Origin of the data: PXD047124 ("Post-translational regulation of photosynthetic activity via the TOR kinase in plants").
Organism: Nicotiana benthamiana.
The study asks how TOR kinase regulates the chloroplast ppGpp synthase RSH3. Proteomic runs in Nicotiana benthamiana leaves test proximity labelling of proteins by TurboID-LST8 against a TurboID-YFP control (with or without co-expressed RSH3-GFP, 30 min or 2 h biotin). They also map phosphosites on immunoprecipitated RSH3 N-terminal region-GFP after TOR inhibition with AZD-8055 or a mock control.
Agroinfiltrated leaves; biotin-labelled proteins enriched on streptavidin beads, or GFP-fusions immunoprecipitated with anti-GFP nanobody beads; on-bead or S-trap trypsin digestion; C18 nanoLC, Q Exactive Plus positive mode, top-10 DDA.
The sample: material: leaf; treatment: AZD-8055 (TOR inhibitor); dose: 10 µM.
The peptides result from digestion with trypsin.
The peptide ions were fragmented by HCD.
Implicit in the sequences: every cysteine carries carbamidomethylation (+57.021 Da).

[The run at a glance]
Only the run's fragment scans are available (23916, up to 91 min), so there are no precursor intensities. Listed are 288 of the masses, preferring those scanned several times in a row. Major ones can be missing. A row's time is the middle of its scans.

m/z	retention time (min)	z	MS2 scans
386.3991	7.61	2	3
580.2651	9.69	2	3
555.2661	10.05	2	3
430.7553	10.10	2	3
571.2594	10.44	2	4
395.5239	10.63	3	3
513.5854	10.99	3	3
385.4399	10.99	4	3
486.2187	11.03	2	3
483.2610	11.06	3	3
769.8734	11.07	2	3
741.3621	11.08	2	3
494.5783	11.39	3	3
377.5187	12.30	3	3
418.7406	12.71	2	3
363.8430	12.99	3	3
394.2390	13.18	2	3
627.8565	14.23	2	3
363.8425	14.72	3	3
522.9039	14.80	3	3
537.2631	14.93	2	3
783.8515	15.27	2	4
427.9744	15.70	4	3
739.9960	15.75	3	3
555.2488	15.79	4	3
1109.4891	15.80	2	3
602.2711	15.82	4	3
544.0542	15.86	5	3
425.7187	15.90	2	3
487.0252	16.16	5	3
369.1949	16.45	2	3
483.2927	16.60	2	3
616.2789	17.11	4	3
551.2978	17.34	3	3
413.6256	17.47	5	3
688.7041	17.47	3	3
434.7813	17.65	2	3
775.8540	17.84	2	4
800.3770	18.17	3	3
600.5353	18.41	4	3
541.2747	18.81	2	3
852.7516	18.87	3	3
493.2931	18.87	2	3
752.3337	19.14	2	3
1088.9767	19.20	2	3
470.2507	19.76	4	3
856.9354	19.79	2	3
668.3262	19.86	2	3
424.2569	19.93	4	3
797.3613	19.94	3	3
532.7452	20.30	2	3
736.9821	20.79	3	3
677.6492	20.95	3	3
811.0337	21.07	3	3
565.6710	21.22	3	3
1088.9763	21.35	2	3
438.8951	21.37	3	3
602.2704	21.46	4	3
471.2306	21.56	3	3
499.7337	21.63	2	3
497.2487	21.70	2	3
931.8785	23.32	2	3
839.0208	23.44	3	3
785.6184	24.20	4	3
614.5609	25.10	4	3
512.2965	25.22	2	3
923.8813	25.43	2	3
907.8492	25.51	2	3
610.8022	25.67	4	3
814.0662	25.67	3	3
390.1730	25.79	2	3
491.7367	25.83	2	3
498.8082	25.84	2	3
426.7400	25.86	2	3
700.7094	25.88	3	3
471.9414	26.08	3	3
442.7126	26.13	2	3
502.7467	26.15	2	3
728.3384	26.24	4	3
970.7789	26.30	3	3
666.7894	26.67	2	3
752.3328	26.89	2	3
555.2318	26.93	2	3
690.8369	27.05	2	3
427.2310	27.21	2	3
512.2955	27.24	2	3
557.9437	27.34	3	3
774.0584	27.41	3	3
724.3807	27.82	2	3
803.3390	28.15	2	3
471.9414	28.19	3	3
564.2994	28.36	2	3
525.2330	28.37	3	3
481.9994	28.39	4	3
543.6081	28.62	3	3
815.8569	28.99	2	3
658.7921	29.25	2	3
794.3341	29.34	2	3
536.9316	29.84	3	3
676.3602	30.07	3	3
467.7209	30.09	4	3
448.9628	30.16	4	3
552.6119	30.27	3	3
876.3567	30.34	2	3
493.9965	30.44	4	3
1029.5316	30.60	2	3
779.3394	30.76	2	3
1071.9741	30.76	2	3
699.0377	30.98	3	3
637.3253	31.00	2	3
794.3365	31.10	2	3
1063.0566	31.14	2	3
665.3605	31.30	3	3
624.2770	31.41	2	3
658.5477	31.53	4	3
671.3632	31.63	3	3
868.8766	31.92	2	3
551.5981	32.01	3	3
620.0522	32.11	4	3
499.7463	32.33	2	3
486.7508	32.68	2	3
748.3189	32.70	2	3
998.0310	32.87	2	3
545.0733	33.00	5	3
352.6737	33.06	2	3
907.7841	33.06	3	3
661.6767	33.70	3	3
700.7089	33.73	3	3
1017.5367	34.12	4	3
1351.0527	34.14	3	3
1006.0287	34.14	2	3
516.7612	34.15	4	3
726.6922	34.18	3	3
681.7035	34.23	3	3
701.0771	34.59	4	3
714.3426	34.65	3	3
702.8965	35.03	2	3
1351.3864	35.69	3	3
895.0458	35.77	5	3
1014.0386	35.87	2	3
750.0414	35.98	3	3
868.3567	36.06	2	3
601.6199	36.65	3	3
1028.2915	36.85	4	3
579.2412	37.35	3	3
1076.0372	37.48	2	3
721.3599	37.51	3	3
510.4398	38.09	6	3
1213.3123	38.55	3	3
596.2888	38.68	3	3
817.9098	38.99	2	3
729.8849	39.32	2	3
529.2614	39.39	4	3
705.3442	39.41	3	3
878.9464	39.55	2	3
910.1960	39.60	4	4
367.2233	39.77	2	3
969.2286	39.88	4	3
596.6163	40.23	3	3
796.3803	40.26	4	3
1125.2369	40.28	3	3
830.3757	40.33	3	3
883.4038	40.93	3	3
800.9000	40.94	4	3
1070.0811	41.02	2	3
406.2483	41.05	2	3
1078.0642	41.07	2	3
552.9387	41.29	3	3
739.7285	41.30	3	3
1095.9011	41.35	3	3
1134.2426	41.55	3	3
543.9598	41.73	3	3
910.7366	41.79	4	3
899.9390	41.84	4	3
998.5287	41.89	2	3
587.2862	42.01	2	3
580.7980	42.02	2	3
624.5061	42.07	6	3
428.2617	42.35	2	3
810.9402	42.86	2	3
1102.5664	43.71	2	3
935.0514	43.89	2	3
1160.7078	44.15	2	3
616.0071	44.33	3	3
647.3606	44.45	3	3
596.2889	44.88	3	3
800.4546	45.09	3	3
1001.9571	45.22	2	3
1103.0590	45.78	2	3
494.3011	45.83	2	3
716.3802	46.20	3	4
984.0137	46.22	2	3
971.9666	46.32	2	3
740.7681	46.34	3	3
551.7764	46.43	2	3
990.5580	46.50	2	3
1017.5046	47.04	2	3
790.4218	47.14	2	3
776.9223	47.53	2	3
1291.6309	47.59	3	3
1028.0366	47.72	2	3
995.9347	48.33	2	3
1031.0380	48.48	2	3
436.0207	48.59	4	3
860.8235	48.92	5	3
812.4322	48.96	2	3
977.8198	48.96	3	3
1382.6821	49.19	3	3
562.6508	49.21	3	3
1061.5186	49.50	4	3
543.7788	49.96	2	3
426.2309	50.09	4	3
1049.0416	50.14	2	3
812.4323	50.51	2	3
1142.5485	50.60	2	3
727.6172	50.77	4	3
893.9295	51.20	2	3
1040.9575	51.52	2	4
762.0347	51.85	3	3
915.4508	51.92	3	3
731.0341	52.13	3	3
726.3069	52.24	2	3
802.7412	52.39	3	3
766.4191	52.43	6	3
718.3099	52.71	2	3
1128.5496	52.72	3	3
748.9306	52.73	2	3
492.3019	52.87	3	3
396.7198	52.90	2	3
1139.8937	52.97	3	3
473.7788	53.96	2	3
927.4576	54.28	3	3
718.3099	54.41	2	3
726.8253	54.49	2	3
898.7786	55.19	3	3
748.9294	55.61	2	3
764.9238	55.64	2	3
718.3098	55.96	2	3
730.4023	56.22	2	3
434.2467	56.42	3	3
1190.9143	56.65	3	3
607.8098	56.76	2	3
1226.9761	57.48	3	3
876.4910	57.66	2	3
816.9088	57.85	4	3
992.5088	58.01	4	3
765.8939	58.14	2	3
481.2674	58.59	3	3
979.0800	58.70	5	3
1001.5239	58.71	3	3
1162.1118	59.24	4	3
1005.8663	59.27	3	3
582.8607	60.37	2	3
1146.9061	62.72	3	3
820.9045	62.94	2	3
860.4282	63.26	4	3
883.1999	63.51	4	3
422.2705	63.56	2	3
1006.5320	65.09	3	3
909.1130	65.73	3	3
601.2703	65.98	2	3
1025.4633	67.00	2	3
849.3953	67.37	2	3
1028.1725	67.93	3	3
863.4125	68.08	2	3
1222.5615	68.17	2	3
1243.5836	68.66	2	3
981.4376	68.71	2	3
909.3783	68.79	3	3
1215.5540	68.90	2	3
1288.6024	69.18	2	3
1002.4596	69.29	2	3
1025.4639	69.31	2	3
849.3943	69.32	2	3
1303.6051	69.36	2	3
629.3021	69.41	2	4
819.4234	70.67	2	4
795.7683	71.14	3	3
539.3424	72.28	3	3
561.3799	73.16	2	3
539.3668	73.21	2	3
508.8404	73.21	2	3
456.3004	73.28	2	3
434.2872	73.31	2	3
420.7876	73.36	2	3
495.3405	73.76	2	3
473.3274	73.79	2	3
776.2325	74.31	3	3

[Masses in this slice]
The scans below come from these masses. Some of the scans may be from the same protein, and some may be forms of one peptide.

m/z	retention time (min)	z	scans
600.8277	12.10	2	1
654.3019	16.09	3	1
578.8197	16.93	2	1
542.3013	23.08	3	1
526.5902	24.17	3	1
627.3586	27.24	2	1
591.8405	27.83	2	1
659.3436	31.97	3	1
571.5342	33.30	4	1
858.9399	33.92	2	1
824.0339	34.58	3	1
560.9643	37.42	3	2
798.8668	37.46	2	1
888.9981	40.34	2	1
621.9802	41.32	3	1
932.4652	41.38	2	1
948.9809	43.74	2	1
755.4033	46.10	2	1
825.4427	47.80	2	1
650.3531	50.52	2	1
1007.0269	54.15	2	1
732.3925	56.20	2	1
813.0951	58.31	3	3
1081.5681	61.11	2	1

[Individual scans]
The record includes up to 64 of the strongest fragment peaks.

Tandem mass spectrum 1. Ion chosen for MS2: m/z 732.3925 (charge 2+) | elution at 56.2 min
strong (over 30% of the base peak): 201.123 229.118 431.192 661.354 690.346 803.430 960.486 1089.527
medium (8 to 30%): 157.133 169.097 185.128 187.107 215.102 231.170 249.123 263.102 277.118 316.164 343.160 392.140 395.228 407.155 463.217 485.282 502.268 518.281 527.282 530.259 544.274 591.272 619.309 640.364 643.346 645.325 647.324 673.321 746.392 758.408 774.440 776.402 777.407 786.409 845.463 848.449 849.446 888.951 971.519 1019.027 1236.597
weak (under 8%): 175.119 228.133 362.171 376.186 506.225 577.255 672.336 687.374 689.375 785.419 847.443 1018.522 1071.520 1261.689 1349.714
Peak assignments: y2 +VL 231.170 | y6 661.354 | y7 +L 774.440 | b2 +AL 185.128 | b4 +YD 463.217 | b5 +Q 591.272 | b6 +V 690.346 | b7 +L 803.430 | b9 +PA 971.519 | y6-18 643.346 | b6-18 672.336 | b6-17 673.321 | b7-18 785.419 | b7-17 786.409 | a2 157.133 | internal PAF 316.164 | internal DQV 343.160 | internal FDV 362.171 | internal YDQ 407.155 | internal PAFD 431.192 | internal YDQV 506.225 | internal PAFDV 530.259
Ranking:
  ALYDQVLPAFDVL | confident

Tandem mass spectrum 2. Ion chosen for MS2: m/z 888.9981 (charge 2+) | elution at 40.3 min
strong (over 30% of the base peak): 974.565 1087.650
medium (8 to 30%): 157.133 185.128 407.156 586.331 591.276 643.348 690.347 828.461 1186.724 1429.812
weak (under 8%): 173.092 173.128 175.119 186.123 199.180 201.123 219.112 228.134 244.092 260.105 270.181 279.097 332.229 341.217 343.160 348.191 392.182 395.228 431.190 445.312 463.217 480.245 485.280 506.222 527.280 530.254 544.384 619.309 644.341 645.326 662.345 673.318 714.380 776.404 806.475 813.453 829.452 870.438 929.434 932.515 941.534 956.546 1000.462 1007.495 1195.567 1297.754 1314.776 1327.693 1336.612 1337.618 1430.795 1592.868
Relative to scan 1, this peptide measures about 313.21 Da heavier. The peaks in common include scan 1's b2, b4, b5 and b6. Shifted by that mass: scan 1's y2 to 544.384 (y5 here), y6 to 974.565 (y9 here), y7 to 1087.650 (y10 here).
Peak assignments: y3 +GKK 332.229 | y4 +L 445.312 | y5 +V 544.384 | y7 +FD 806.475 | y9 +PA 974.565 | y10 +L 1087.650 | y11 +V 1186.724 | y12 +Q 1314.776 | y13 +D 1429.812 | y14 +Y 1592.868 | b2 +AL 185.128 | b3 +Y 348.191 | b4 +D 463.217 | b5 +Q 591.276 | b6 +V 690.347 | y9-18 956.546 | y12-17 1297.754 | b6-17 673.318 | a2 157.133 | internal GK 186.123 | internal AF 219.112 | internal QV 228.134 | internal DQ 244.092 | internal VLG 270.181 | internal YD 279.097 | internal QVL 341.217 | internal DQV 343.160 | internal LYD 392.182 | internal YDQ 407.156 | internal PAFD 431.190 | internal YDQV 506.222 | internal PAFDVL 643.348
Ranking:
  ALYDQVLPAFDVLGKK | confident

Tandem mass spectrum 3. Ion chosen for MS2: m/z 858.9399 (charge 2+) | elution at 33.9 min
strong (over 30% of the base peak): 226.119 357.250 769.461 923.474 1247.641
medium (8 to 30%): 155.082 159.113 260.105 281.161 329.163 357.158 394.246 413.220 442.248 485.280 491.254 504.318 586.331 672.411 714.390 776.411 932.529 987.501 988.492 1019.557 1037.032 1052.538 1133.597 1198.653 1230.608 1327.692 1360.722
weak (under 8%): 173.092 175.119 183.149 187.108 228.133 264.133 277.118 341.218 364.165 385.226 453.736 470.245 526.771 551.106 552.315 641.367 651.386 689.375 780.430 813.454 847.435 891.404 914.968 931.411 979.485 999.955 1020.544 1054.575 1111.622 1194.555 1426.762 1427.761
Peak assignments: y3 +PLK 357.250 | y4 +F 504.318 | y6 +PA 672.411 | y7 +P 769.461 | y8 +Y 932.529 | y9 +S 1019.557 | y10 +N 1133.597 | y11 +N 1247.641 | y12 +I 1360.722 | b2 +GP 155.082 | b3 +A 226.119 | b4 +M 357.158 | b5 +I 470.245 | y11-17 1230.608 | a4 329.163 | a5 442.248 | internal IN 228.133 | internal PAMI 413.220
Ranking:
  GPAMINNSYPPAFPLK | confident

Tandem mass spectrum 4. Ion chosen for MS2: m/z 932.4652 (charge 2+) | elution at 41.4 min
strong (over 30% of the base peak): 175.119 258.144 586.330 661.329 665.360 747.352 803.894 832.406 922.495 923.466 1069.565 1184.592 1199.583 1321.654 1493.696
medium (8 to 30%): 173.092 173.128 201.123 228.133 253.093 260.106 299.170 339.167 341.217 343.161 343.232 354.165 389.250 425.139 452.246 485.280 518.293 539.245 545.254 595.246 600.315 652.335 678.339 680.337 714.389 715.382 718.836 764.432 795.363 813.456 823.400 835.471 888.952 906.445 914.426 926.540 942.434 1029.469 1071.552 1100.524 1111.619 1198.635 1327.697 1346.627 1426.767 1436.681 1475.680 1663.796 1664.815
Peak assignments: y1 +R 175.119 | y3 +TI 389.250 | y4 +E 518.293 | y5 +F 665.360 | y6 +V 764.432 | y7 +A 835.471 | y8 +S 922.495 | y9 +F 1069.565 | y10 +D 1184.592 | y11 +H 1321.654 | y11^2 661.329 | y12 +D 1436.681 | y12^2 718.836 | y13 +G 1493.696 | y13^2 747.352 | y14^2 +L 803.894 | y15 +G 1663.796 | y15^2 832.406 | y16^2 +L 888.952 | b2 +SL 201.123 | b3 +G 258.144 | b7 680.337 | b8 +D 795.363 | b9 +F 942.434 | b10 +S 1029.469 | b13 +AVF 1346.627 | b14 +E 1475.680 | y15-18^2 823.400 | a2 173.128 | precursor-18^2 923.466 | internal GLG 228.133 | internal DH 253.093 | internal LGLG 341.217 | internal GLGD 343.161 | internal GDHD 425.139
Ranking:
  SLGLGDHDFSAVFETIR | confident

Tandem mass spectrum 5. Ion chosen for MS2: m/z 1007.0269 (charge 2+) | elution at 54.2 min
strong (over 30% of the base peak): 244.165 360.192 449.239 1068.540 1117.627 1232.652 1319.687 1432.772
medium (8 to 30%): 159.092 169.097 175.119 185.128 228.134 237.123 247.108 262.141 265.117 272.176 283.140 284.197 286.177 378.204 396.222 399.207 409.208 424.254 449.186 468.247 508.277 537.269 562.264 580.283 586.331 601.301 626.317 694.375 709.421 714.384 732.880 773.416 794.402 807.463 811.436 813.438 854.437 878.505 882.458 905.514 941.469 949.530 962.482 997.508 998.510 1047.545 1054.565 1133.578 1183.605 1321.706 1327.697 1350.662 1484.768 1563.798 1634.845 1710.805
Peak assignments: y2 +DK 262.141 | y3 +F 409.208 | y4 +V 508.277 | y6 +SV 694.375 | y7 +L 807.463 | y8 +A 878.505 | y9 +A 949.530 | y11 +PA 1117.627 | y12 +D 1232.652 | y13 +S 1319.687 | y14 +L 1432.772 | y15 +M 1563.798 | y16 +A 1634.845 | b2 +YT 265.117 | b3 +I 378.204 | b4 +A 449.239 | b5 +M 580.283 | b2-18 247.108 | b3-18 360.192 | b5-18 562.264 | a2 237.123 | precursor-18^2 997.508 | internal PA 169.097 | internal IA 185.128 | internal TIA 286.177 | internal PAAAL 424.254
Ranking:
  YTIAMLSDPAAALSVVFDK picked at isotope +1 | confident

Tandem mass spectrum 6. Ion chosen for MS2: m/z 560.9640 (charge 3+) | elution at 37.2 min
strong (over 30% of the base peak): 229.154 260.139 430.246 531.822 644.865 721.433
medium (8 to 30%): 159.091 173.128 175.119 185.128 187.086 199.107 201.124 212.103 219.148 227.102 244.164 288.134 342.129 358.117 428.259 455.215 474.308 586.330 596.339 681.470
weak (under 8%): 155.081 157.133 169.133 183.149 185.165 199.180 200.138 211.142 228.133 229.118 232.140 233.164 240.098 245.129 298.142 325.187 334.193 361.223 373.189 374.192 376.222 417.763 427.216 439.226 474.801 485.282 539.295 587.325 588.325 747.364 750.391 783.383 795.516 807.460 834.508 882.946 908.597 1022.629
Peak assignments: nothing assigned
Ranking: no confident match

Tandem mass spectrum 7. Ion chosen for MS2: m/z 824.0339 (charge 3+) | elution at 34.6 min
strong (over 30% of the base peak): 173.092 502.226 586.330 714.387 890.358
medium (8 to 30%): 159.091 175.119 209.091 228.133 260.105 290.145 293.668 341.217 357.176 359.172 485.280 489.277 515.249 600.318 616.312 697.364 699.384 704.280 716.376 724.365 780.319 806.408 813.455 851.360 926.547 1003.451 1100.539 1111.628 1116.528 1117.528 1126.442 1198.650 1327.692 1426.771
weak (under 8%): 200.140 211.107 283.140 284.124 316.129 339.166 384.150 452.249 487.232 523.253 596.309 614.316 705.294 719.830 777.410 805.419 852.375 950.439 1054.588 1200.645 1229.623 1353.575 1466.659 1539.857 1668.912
Peak assignments: y1 +R 175.119 | y2 +D 290.145 | y4 +PD 502.226 | y6 +SD 704.280 | y7 +W 890.358 | y8 +L 1003.451 | y9 +L 1116.528 | b2 +VQ 228.133 | b3 +E 357.176 | b12 1353.575 | b13 +L 1466.659 | b2-17 211.107 | b3-18 339.166 | a2 200.140 | internal GAM 260.105 | W immonium 159.091 | y9 M+1 1117.528
Ranking:
  VQEVPHEGAMCDLLWSDPDDR picked at isotope +1 | probable

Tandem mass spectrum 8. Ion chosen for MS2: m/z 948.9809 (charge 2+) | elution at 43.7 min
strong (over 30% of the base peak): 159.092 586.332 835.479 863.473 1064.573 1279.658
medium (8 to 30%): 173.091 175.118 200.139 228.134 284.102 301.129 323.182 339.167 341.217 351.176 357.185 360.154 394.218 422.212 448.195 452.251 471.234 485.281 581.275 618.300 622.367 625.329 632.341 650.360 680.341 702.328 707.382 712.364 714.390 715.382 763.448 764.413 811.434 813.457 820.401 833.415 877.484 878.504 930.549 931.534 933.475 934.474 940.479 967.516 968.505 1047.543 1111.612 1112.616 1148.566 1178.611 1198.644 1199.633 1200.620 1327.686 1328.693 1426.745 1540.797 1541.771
Peak assignments: y5 625.329 | y6 +S 712.364 | y7 +V 811.434 | y9 +GV 967.516 | y10 +P 1064.573 | y11 +N 1178.611 | y12 +T 1279.658 | y13 +F 1426.745 | y14 +N 1540.797 | b4 471.234 | b5 +F 618.300 | y10-17 1047.543 | b6-17 702.328 | precursor-17^2 940.479 | internal WNF 448.195 | W immonium 159.092
Ranking:
  GIWNFTNPGVVSHNEIL | confident

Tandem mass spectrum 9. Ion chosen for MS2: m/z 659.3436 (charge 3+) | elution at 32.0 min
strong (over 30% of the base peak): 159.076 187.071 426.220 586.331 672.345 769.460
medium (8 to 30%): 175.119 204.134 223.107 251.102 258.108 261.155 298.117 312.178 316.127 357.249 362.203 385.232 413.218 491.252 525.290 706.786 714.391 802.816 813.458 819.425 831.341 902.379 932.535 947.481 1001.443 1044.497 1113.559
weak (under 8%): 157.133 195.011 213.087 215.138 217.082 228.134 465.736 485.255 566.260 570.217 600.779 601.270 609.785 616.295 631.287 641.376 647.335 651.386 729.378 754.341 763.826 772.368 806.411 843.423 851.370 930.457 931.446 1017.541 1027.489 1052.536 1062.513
Compared with scan 3, the neutral mass is about 259.14 Da heavier. Recurring here: that scan's y3 and y7. Shifted by that mass: scan 3's b3 to 485.255 (b5 here), b4 to 616.295 (b6 here), b5 to 729.378 (b7 here).
Peak assignments: y3 +PLK 357.249 | y7 769.460 | y7^2 385.232 | b5 485.255 | b6 +M 616.295 | b7 +I 729.378 | b8 +N 843.423 | b10 +NS 1044.497 | internal NNS-18 298.117 | internal NNS 316.127 | internal PPAF 413.218
Ranking:
  MKGPAMINNSYPPAFPLK | probable

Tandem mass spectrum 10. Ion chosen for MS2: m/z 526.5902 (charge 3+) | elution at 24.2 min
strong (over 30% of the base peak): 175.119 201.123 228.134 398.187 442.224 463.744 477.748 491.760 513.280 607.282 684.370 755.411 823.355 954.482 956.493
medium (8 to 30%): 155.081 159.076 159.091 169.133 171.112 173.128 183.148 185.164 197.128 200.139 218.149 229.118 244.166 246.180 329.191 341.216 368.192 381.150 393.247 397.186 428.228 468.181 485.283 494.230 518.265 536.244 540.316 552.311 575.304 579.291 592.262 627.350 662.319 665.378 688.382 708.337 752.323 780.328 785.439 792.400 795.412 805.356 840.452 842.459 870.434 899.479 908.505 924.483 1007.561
Peak assignments: y2 +VK 246.180 | y3 +F 393.247 | y3^2 197.128 | y4 +F 540.316 | y5 +S 627.350 | y6 +G 684.370 | y7 +A 755.411 | y8 +D 870.434 | b3 +ATR 329.191 | b5 +YD 607.282 | b7 +TD 823.355 | b2-18 155.081 | a5 579.291 | internal TRYD 536.244
Ranking:
  ATRYDTDAGSFFVK | confident

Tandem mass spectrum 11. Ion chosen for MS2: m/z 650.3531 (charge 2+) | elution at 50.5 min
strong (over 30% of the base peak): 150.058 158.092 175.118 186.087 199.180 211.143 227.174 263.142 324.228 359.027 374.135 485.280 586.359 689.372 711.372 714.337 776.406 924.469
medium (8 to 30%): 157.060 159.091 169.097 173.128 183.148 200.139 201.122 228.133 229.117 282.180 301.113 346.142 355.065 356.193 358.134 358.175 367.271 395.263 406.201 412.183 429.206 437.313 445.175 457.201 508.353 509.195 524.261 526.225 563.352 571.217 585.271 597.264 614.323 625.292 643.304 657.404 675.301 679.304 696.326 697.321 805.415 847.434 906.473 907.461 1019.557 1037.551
Peak assignments: y1 +M 150.058 | y2 +L 263.142 | y5 +PLL 586.359 | y6 +A 657.404 | b2 +NA 186.087 | b3 +D 301.113 | b4 +G 358.134 | b5 +V 457.201 | b7 +SV 643.304 | b8 +A 714.337 | b10 +PL 924.469 | b11 +L 1037.551 | b6-18 526.225 | b7-18 625.292 | b8-18 696.326 | b8-17 697.321 | b10-18 906.473 | b11-18 1019.557 | a2 158.092 | a5 429.206 | internal APL 282.180 | internal PLL 324.228 | internal APLL 395.263 | internal PLLL 437.313
Ranking:
  NADGVSVAPLLLM | confident

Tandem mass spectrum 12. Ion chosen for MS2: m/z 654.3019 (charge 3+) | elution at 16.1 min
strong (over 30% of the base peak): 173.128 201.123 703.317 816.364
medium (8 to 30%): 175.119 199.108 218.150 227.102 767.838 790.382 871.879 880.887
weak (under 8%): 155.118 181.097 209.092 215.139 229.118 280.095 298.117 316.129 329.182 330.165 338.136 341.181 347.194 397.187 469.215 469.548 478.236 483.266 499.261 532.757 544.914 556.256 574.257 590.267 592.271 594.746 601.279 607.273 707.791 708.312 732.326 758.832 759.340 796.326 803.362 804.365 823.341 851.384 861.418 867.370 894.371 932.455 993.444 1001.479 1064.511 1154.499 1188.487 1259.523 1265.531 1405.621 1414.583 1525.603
Peak assignments: y2 +AK 218.150 | y3 +E 347.194 | y4 +M 478.236 | y5 +E 607.273 | y6 +T 708.312 | y9 +RAE 1064.511 | y9^2 532.757 | y10^2 +D 590.267 | y12 +PE 1405.621 | y12^2 703.317 | y13^2 +E 767.838 | y14^2 +P 816.364 | y15^2 +E 880.887 | b2 +TV 201.123 | b3 +E 330.165 | b5 +PE 556.256 | y3-18 329.182 | y13-18^2 758.832 | y15-18^2 871.879 | a2 173.128 | internal EP-28 199.108 | internal EP-18 209.092 | internal EP 227.102 | internal VE 229.118 | y13-18^2 M+1 759.340
Ranking:
  TVEPEPEDRAETEMEAK | probable

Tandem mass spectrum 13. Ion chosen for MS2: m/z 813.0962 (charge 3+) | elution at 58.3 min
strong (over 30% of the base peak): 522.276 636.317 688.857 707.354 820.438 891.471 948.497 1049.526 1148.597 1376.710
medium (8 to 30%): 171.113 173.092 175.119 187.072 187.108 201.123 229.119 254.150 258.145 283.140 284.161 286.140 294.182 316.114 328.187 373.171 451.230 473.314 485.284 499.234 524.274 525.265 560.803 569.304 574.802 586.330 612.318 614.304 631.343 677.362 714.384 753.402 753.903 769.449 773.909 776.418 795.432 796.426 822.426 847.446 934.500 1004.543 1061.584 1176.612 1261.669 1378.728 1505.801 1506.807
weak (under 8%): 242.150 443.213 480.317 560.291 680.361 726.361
Peak assignments: y2 +FK 294.182 | y4 +PM 522.276 | y5 +N 636.317 | y6 +A 707.354 | y7 +I 820.438 | y8 +A 891.471 | y9 +G 948.497 | y10 +L 1061.584 | y11 +D 1176.612 | b3 +SGL 258.145 | b4 +D 373.171 | b9 934.500 | b10 +D 1049.526 | b10^2 525.265 | b11 +V 1148.597 | b11^2 574.802 | b12 +L 1261.669 | b12^2 631.343 | b13 +D 1376.710 | b13^2 688.857 | b15^2 +LG 773.909 | internal GL 171.113 | internal LD-28 201.123 | internal LD 229.119 | internal LGA 242.150 | internal ANP 283.140 | internal GLD 286.140 | internal LDV 328.187 | internal DVLD 443.213 | internal PHTLLD 677.362
Ranking:
  SGLDPHTLLDVLDLGAIANPMFK | confident

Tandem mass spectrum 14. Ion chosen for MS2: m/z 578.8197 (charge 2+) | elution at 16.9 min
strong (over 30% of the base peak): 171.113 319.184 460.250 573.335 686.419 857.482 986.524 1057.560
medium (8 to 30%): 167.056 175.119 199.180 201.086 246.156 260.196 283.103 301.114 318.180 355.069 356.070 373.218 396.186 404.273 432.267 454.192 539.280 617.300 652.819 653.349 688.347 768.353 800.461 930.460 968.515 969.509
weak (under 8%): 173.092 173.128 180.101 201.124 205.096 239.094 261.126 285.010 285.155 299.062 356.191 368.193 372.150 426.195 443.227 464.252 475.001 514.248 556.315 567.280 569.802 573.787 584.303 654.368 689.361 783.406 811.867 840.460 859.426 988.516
Peak assignments: y1 +R 175.119 | y3 +PT 373.218 | y4 +S 460.250 | y5 +I 573.335 | y6 +L 686.419 | y7 +N 800.461 | y8 +G 857.482 | y9 +E 986.524 | y10 +A 1057.560 | b2 +VA 171.113 | b6 584.303 | y3-17 356.191 | y4-17 443.227 | y8-17 840.460 | y9-18 968.515 | b5-17 454.192 | b6-17 567.280 | internal AE-28 173.092 | internal IS-28 173.128 | internal AE 201.086 | internal IS 201.124 | internal EGN-18 283.103 | internal GNL 285.155 | internal EGN 301.114 | internal AEGN 372.150 | y9-18 M+1 969.509
Ranking:
  VAEGNLISPTR | confident

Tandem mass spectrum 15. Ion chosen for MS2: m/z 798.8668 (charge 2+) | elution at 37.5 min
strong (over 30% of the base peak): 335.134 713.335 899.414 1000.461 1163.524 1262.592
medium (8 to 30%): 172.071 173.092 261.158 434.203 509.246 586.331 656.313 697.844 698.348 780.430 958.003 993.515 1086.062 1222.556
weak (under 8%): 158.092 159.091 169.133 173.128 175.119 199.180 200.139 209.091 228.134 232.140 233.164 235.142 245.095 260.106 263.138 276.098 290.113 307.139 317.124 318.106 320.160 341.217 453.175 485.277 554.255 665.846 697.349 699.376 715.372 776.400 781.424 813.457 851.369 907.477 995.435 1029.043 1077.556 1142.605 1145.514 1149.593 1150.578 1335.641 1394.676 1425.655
Peak assignments: y1 +R 175.119 | y2 +G 232.140 | y5 +GGY 509.246 | y6 +F 656.313 | y7 +G 713.335 | y8 +W 899.414 | y9 +T 1000.461 | y10 +Y 1163.524 | y11 +V 1262.592 | y12 +Y 1425.655 | b2 +NG 172.071 | b3 +Y 335.134 | b4 +V 434.203 | y1-17 158.092 | b3-18 317.124 | b3-17 318.106 | a3 307.139 | internal YV-28 235.142 | internal YV 263.138 | internal GYV 320.160 | W immonium 159.091
Ranking:
  NGYVYTWGFGGYGR | confident

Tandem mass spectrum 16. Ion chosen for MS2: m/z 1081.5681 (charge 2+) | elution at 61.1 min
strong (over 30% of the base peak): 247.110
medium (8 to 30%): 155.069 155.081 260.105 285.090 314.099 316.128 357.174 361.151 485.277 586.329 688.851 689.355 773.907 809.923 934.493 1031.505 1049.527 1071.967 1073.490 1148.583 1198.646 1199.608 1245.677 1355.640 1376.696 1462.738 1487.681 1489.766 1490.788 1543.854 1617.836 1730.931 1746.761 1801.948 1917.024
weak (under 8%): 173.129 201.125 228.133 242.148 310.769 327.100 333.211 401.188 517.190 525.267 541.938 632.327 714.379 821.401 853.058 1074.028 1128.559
Against scan 13, the neutral mass is about 275.15 Da lighter. The peaks in common include that scan's b9, b10, b10^2, b11, b13, b13^2 and b15^2.
Peak assignments: y2 +PM 247.110 | y3 +N 361.151 | b8 821.401 | b9 +L 934.493 | b10 +D 1049.527 | b10^2 525.267 | b11 +V 1148.583 | b13 +LD 1376.696 | b13^2 688.851 | b14 +L 1489.766 | b15^2 +G 773.907 | b16 +A 1617.836 | b17 +I 1730.931 | b18 +A 1801.948 | b10-18 1031.505 | internal LGA 242.148 | internal DLGA 357.174 | b13^2 M+1 689.355
Ranking:
  SGLDPHTLLDVLDLGAIANPM | probable

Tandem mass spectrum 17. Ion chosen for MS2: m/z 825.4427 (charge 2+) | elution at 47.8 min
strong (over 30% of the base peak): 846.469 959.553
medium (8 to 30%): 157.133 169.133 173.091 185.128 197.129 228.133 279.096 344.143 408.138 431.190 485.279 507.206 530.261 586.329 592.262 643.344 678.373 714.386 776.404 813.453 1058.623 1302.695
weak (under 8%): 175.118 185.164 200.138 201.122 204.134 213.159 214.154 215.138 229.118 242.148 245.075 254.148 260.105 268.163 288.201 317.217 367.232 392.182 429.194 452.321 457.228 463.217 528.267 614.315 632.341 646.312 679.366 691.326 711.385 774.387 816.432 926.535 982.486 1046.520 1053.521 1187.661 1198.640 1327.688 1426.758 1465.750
Compared with scan 2, this peptide measures about 127.11 Da lighter. Recurring here: scan 2's b2 and b4. Shifted by that mass: that scan's y12 to 1187.661 (y11 here), y13 to 1302.695 (y12 here), y14 to 1465.750 (y13 here).
Peak assignments: y2 +GK 204.134 | y3 +L 317.217 | y6 +FDV 678.373 | y8 +PA 846.469 | y9 +L 959.553 | y10 +V 1058.623 | y11 +Q[Deamidated] 1187.661 | y12 +D 1302.695 | y13 +Y 1465.750 | b2 +AL 185.128 | b4 +YD 463.217 | b5 +Q[Deamidated] 592.262 | b6 +V 691.326 | a2 157.133 | precursor-18^2 816.432 | internal VL-28 185.164 | internal Q[Deamidated]V-28 201.122 | internal VL 213.159 | internal Q[Deamidated]V 229.118 | internal DQ[Deamidated] 245.075 | internal YD 279.096 | internal DQ[Deamidated]V 344.143 | internal LYD 392.182 | internal YDQ[Deamidated] 408.138 | internal PAFD 431.190 | internal DQ[Deamidated]VL 457.228 | internal YDQ[Deamidated]V 507.206 | internal PAFDV 530.261 | internal PAFDVL 643.344
Ranking:
  ALYDQ[Deamidated]VLPAFDVLGK | confident

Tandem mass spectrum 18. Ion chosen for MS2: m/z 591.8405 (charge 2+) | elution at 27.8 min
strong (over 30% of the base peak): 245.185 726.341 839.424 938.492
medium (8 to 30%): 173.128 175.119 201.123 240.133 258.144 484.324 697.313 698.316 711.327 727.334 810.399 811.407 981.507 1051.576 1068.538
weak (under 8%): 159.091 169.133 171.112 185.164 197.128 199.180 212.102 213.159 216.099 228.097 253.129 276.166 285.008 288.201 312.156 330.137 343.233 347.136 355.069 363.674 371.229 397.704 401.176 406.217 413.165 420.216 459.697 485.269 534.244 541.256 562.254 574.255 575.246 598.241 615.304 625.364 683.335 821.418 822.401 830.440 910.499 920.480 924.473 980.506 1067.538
Peak assignments: y2 +IL 245.185 | b5 541.256 | b7 +GQ 726.341 | b7^2 363.674 | b8 +L 839.424 | b8^2 420.216 | b9 +V 938.492 | b10 +I 1051.576 | b8-18 821.418 | b8-17 822.401 | b9-18 920.480 | a9 910.499 | internal LV-28 185.164 | internal LV 213.159 | internal PAED 413.165 | internal PAEDGQ 598.241
Ranking:
  KPAEDGQLVIL | confident

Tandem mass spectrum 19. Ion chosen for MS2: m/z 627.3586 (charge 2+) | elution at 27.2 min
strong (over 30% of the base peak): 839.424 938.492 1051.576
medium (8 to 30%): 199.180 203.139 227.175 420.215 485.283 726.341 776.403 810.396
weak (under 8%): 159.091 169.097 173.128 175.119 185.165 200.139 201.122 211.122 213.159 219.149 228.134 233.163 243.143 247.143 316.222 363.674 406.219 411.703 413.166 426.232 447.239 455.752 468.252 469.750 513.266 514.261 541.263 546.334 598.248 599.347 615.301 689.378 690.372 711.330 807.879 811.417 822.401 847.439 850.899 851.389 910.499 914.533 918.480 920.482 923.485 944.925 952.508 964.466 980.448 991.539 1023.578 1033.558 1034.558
Relative to scan 18, this peptide measures about 71.04 Da heavier. Shared peaks include scan 18's b5, b7, b7^2, b8, b8^2, b9 and b10. Shifted by that mass: scan 18's y2 to 316.222 (y3 here).
Peak assignments: y2 +LA 203.139 | y3 +I 316.222 | b4 426.232 | b5 +D 541.263 | b7 +GQ 726.341 | b7^2 363.674 | b8 +L 839.424 | b8^2 420.215 | b9 +V 938.492 | b9^2 469.750 | b10 +I 1051.576 | b8-17 822.401 | b8-17^2 411.703 | b9-18 920.482 | b10-18 1033.558 | b10-17 1034.558 | a5 513.266 | a9 910.499 | a10 1023.578 | internal PA 169.097 | internal LV-28 185.165 | internal IL-28 199.180 | internal LV 213.159 | internal IL 227.175 | internal PAED 413.166 | internal PAEDGQ 598.248
Ranking:
  KPAEDGQLVILA | confident

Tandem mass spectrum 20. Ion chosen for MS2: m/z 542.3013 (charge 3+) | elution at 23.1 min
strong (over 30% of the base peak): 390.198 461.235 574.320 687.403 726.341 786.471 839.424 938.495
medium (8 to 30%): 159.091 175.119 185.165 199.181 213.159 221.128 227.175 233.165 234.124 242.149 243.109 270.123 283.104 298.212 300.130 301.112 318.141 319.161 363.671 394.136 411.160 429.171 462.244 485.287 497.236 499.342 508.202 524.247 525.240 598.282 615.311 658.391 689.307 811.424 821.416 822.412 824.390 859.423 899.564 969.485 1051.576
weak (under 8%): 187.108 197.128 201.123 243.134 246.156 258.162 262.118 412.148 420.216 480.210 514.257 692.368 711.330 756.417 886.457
Relative to scan 19, this peptide measures about 371.18 Da heavier. Shared peaks include scan 19's b7, b7^2, b8, b8^2, b9 and b10. Shifted by that mass: scan 19's y2 to 574.320 (y6 here), y3 to 687.403 (y7 here).
Peak assignments: y3 +GDK 319.161 | y4 +A 390.198 | y5 +A 461.235 | y6 +L 574.320 | y7 +I 687.403 | y8 +V 786.471 | b6 598.282 | b7 +Q 726.341 | b7^2 363.671 | b8 +L 839.424 | b8^2 420.216 | b9 +V 938.495 | b10 +I 1051.576 | b8-18 821.416 | a8 811.424 | internal LV-28 185.165 | internal IL-28 199.181 | internal LV 213.159 | internal IL 227.175 | internal QL 242.149 | internal ILA 298.212 | internal DGQ 301.112
Ranking:
  KPAEDGQLVILAAGDK | confident

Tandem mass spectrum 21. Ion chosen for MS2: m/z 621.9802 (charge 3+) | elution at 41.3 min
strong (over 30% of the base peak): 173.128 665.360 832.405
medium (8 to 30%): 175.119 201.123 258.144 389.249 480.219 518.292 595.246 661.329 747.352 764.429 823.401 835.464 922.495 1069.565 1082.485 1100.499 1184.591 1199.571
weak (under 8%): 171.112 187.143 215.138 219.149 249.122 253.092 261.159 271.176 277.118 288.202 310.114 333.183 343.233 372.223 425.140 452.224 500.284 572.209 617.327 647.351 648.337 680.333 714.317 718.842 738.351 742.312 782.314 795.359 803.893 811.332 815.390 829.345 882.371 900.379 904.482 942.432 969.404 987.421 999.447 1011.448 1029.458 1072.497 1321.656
The same neutral mass as scan 4, in a different charge state and at about the same time. The peaks in common include that scan's y9, y10, y11, y11^2, y12^2, y13^2, y14^2 and y15^2.
Peak assignments: y1 +R 175.119 | y2 +I 288.202 | y3 +T 389.249 | y4 +E 518.292 | y5 +F 665.360 | y5^2 333.183 | y6 +V 764.429 | y7 +A 835.464 | y8 +S 922.495 | y9 +F 1069.565 | y10 +D 1184.591 | y11 +H 1321.656 | y11^2 661.329 | y12^2 +D 718.842 | y13^2 +G 747.352 | y14^2 +L 803.893 | y15^2 +G 832.405 | b2 +SL 201.123 | b3 +G 258.144 | b7 680.333 | b8 +D 795.359 | b9 +F 942.432 | b10 +S 1029.458 | b11 +A 1100.499 | b12 +V 1199.571 | y2-17 271.176 | y3-17 372.223 | y4-18 500.284 | y5-18 647.351 | y5-17 648.337 | y8-18 904.482 | y15-18^2 823.401 | b10-18 1011.448 | b11-18 1082.485 | a2 173.128 | a11 1072.497 | internal LG 171.112 | internal TI-28 187.143 | internal TI 215.138 | internal FE-28 249.122 | internal DH 253.092 | internal FE 277.118 | internal GDH 310.114 | internal GDHD 425.140
Ranking:
  SLGLGDHDFSAVFETIR | confident

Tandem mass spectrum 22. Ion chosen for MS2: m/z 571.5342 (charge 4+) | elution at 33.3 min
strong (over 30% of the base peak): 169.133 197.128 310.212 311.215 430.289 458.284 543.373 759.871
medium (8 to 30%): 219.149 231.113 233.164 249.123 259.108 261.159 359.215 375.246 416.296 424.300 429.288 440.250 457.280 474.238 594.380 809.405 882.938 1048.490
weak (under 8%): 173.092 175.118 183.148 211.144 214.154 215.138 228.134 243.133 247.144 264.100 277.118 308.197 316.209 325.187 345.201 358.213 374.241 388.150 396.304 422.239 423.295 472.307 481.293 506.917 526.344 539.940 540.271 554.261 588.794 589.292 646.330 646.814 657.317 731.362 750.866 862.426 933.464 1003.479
Peak assignments: y3 +LRK 416.296 | y7 862.426 | y8 +A 933.464 | y9 +D 1048.490 | y10^2 +K 588.794 | y13^2 +GLD 731.362 | y14^2 +G 759.871 | y14^3 506.917 | y15^2 +V 809.405 | y15^3 539.940 | y16^2 +F 882.938 | b2 +EF 277.118 | y14-18^2 750.866 | b2-18 259.108 | b3-18 388.150 | a2 249.123 | y15^3 M+1 540.271 | y10^2 M+1 589.292
Ranking:
  EFEIFVGGLDKDATDDDLRK | confident

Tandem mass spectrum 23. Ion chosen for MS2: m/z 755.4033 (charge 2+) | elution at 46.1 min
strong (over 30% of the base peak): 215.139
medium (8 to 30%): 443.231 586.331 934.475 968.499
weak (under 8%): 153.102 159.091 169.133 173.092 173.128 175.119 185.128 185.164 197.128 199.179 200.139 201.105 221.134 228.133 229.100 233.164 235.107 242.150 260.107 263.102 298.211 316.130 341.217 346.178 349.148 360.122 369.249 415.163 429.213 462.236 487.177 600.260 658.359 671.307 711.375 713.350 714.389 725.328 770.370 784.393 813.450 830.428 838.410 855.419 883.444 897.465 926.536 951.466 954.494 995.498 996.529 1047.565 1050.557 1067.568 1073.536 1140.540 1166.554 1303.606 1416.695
Peak assignments: y2 +PV 215.139 | y3 +M 346.178 | y4 +P 443.231 | b2 +LA 185.128 | b3 +L 298.211 | b4 +A 369.249 | b9 897.465 | b10 +A 968.499 | b11 +V 1067.568 | y2-18 197.128 | y8-18 838.410 | b10-17 951.466 | internal PM-28 201.105 | internal PM 229.100 | internal ALG 242.150
Ranking:
  LALALGDENAVPMPV | confident

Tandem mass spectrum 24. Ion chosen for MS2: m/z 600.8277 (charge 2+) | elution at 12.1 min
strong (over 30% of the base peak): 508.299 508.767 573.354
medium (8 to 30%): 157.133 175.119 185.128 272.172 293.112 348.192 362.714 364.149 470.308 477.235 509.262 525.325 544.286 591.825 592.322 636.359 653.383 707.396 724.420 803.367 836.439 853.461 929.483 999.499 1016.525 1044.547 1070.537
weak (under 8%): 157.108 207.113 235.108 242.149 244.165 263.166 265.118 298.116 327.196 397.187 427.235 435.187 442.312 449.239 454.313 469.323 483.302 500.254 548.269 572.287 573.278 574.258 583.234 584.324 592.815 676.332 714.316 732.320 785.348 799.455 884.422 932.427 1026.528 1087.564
Peak assignments: y1 +R 175.119 | y2 +P 272.172 | y4 +PR 525.325 | y5 +Q 653.383 | y5^2 327.196 | y6 +A 724.420 | y6^2 362.714 | y7 +E 853.461 | y7^2 427.235 | y8 +Y 1016.525 | y8^2 508.767 | y9 +A 1087.564 | y9^2 544.286 | b2 +LA 185.128 | b3 +Y 348.192 | b4 +E 477.235 | b5 +A 548.269 | b6 +Q 676.332 | b8 +PR 929.483 | b9 +P 1026.528 | y1-18 157.108 | y4-17 508.299 | y5-17 636.359 | y6-17 707.396 | y7-17 836.439 | y8-17 999.499 | y8-17^2 500.254 | y9-17 1070.537 | a2 157.133 | a4 449.239 | precursor-18^2 591.825 | internal AY-28 207.113 | internal AY 235.108 | internal YE-28 265.118 | internal YE 293.112 | internal AYE 364.149 | internal AYEA 435.187
Ranking:
  LAYEAQPRPR | confident

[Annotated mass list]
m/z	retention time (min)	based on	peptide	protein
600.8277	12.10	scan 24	LAYEAQPRPR	Protein RCC2 homolog (A0A1U7YIU9)
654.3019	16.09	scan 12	TVEPEPEDRAETEMEAK	Heterogeneous nuclear ribonucleoprotein R-like isoform X1 (A0A1U7X9H0)
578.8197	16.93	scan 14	VAEGNLISPTR	Protein RCC2 homolog (A0A1U7YIU9)
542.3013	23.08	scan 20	KPAEDGQLVILAAGDK	Glyoxylate/succinic semialdehyde reductase 1 (A0A1U7VVX0)
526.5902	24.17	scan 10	ATRYDTDAGSFFVK	Protein-ribulosamine 3-kinase, chloroplastic (A0A1U7WNB6)
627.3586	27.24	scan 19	KPAEDGQLVILA	Glyoxylate/succinic semialdehyde reductase 1 (A0A1U7VVX0)
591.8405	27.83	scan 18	KPAEDGQLVIL	Glyoxylate/succinic semialdehyde reductase 1 (A0A1U7VVX0)
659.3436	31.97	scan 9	MKGPAMINNSYPPAFPLK	Glyoxylate/succinic semialdehyde reductase 1 (A0A1U7VVX0)
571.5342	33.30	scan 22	EFEIFVGGLDKDATDDDLRK	Heterogeneous nuclear ribonucleoprotein R-like isoform X1 (A0A1U7X9H0)
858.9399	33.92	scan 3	GPAMINNSYPPAFPLK	Glyoxylate/succinic semialdehyde reductase 1 (A0A1U7VVX0)
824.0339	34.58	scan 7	VQEVPHEGAMCDLLWSDPDDR picked at isotope +1	Serine/threonine-protein phosphatase PP2A catalytic subunit (Q9XGH7)
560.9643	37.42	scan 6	unlabelled	-
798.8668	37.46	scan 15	NGYVYTWGFGGYGR	Protein RCC2 homolog (A0A1U7YIU9)
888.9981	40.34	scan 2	ALYDQVLPAFDVLGKK	Glyoxylate/succinic semialdehyde reductase 1 (A0A1U7VVX0)
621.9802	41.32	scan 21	SLGLGDHDFSAVFETIR	Glyoxylate/succinic semialdehyde reductase 1 (A0A1U7VVX0)
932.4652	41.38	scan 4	SLGLGDHDFSAVFETIR	Glyoxylate/succinic semialdehyde reductase 1 (A0A1U7VVX0)
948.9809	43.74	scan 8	GIWNFTNPGVVSHNEIL	UDP-glucose 4,6-dehydratase (A0A1U7X275)
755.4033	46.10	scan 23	LALALGDENAVPMPV	Glyoxylate/succinic semialdehyde reductase 1 (A0A1U7VVX0)
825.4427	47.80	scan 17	ALYDQ[Deamidated]VLPAFDVLGK	Glyoxylate/succinic semialdehyde reductase 1 (A0A1U7VVX0)
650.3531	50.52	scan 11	NADGVSVAPLLLM	Caffeic acid 3-O-methyltransferase (A0A1U7UN20)
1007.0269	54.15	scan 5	YTIAMLSDPAAALSVVFDK picked at isotope +1	Glyoxylate/succinic semialdehyde reductase 1 (A0A1U7VVX0)
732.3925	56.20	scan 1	ALYDQVLPAFDVL	Glyoxylate/succinic semialdehyde reductase 1 (A0A1U7VVX0)
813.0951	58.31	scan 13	SGLDPHTLLDVLDLGAIANPMFK	Glyoxylate/succinic semialdehyde reductase 1 (A0A1U7VVX0)
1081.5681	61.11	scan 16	SGLDPHTLLDVLDLGAIANPM	Glyoxylate/succinic semialdehyde reductase 1 (A0A1U7VVX0)

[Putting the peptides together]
- Scans 1, 2, 3, 4, 5, 9, 13, 16, 17, 18, 19, 20, 21 and 23: 13 peptides of Glyoxylate/succinic semialdehyde reductase 1 (LOC104217511, A0A1U7VVX0, Nicotiana sylvestris). These scans cover residues 60-78, 126-157, 195-235, 243-257 and 270-286 of its 292 residues.
- Scans 12 and 22: 2 peptides of Heterogeneous nuclear ribonucleoprotein R-like isoform X1 (LOC104231744, A0A1U7X9H0, Nicotiana sylvestris). These scans cover residues 57-73 and 207-226 of its 788 residues.
- Scans 14, 15 and 24: 3 peptides of Protein RCC2 homolog (LOC104244930, A0A1U7YIU9, Nicotiana sylvestris). These scans cover residues 36-46, 209-218 and 244-257 of its 532 residues.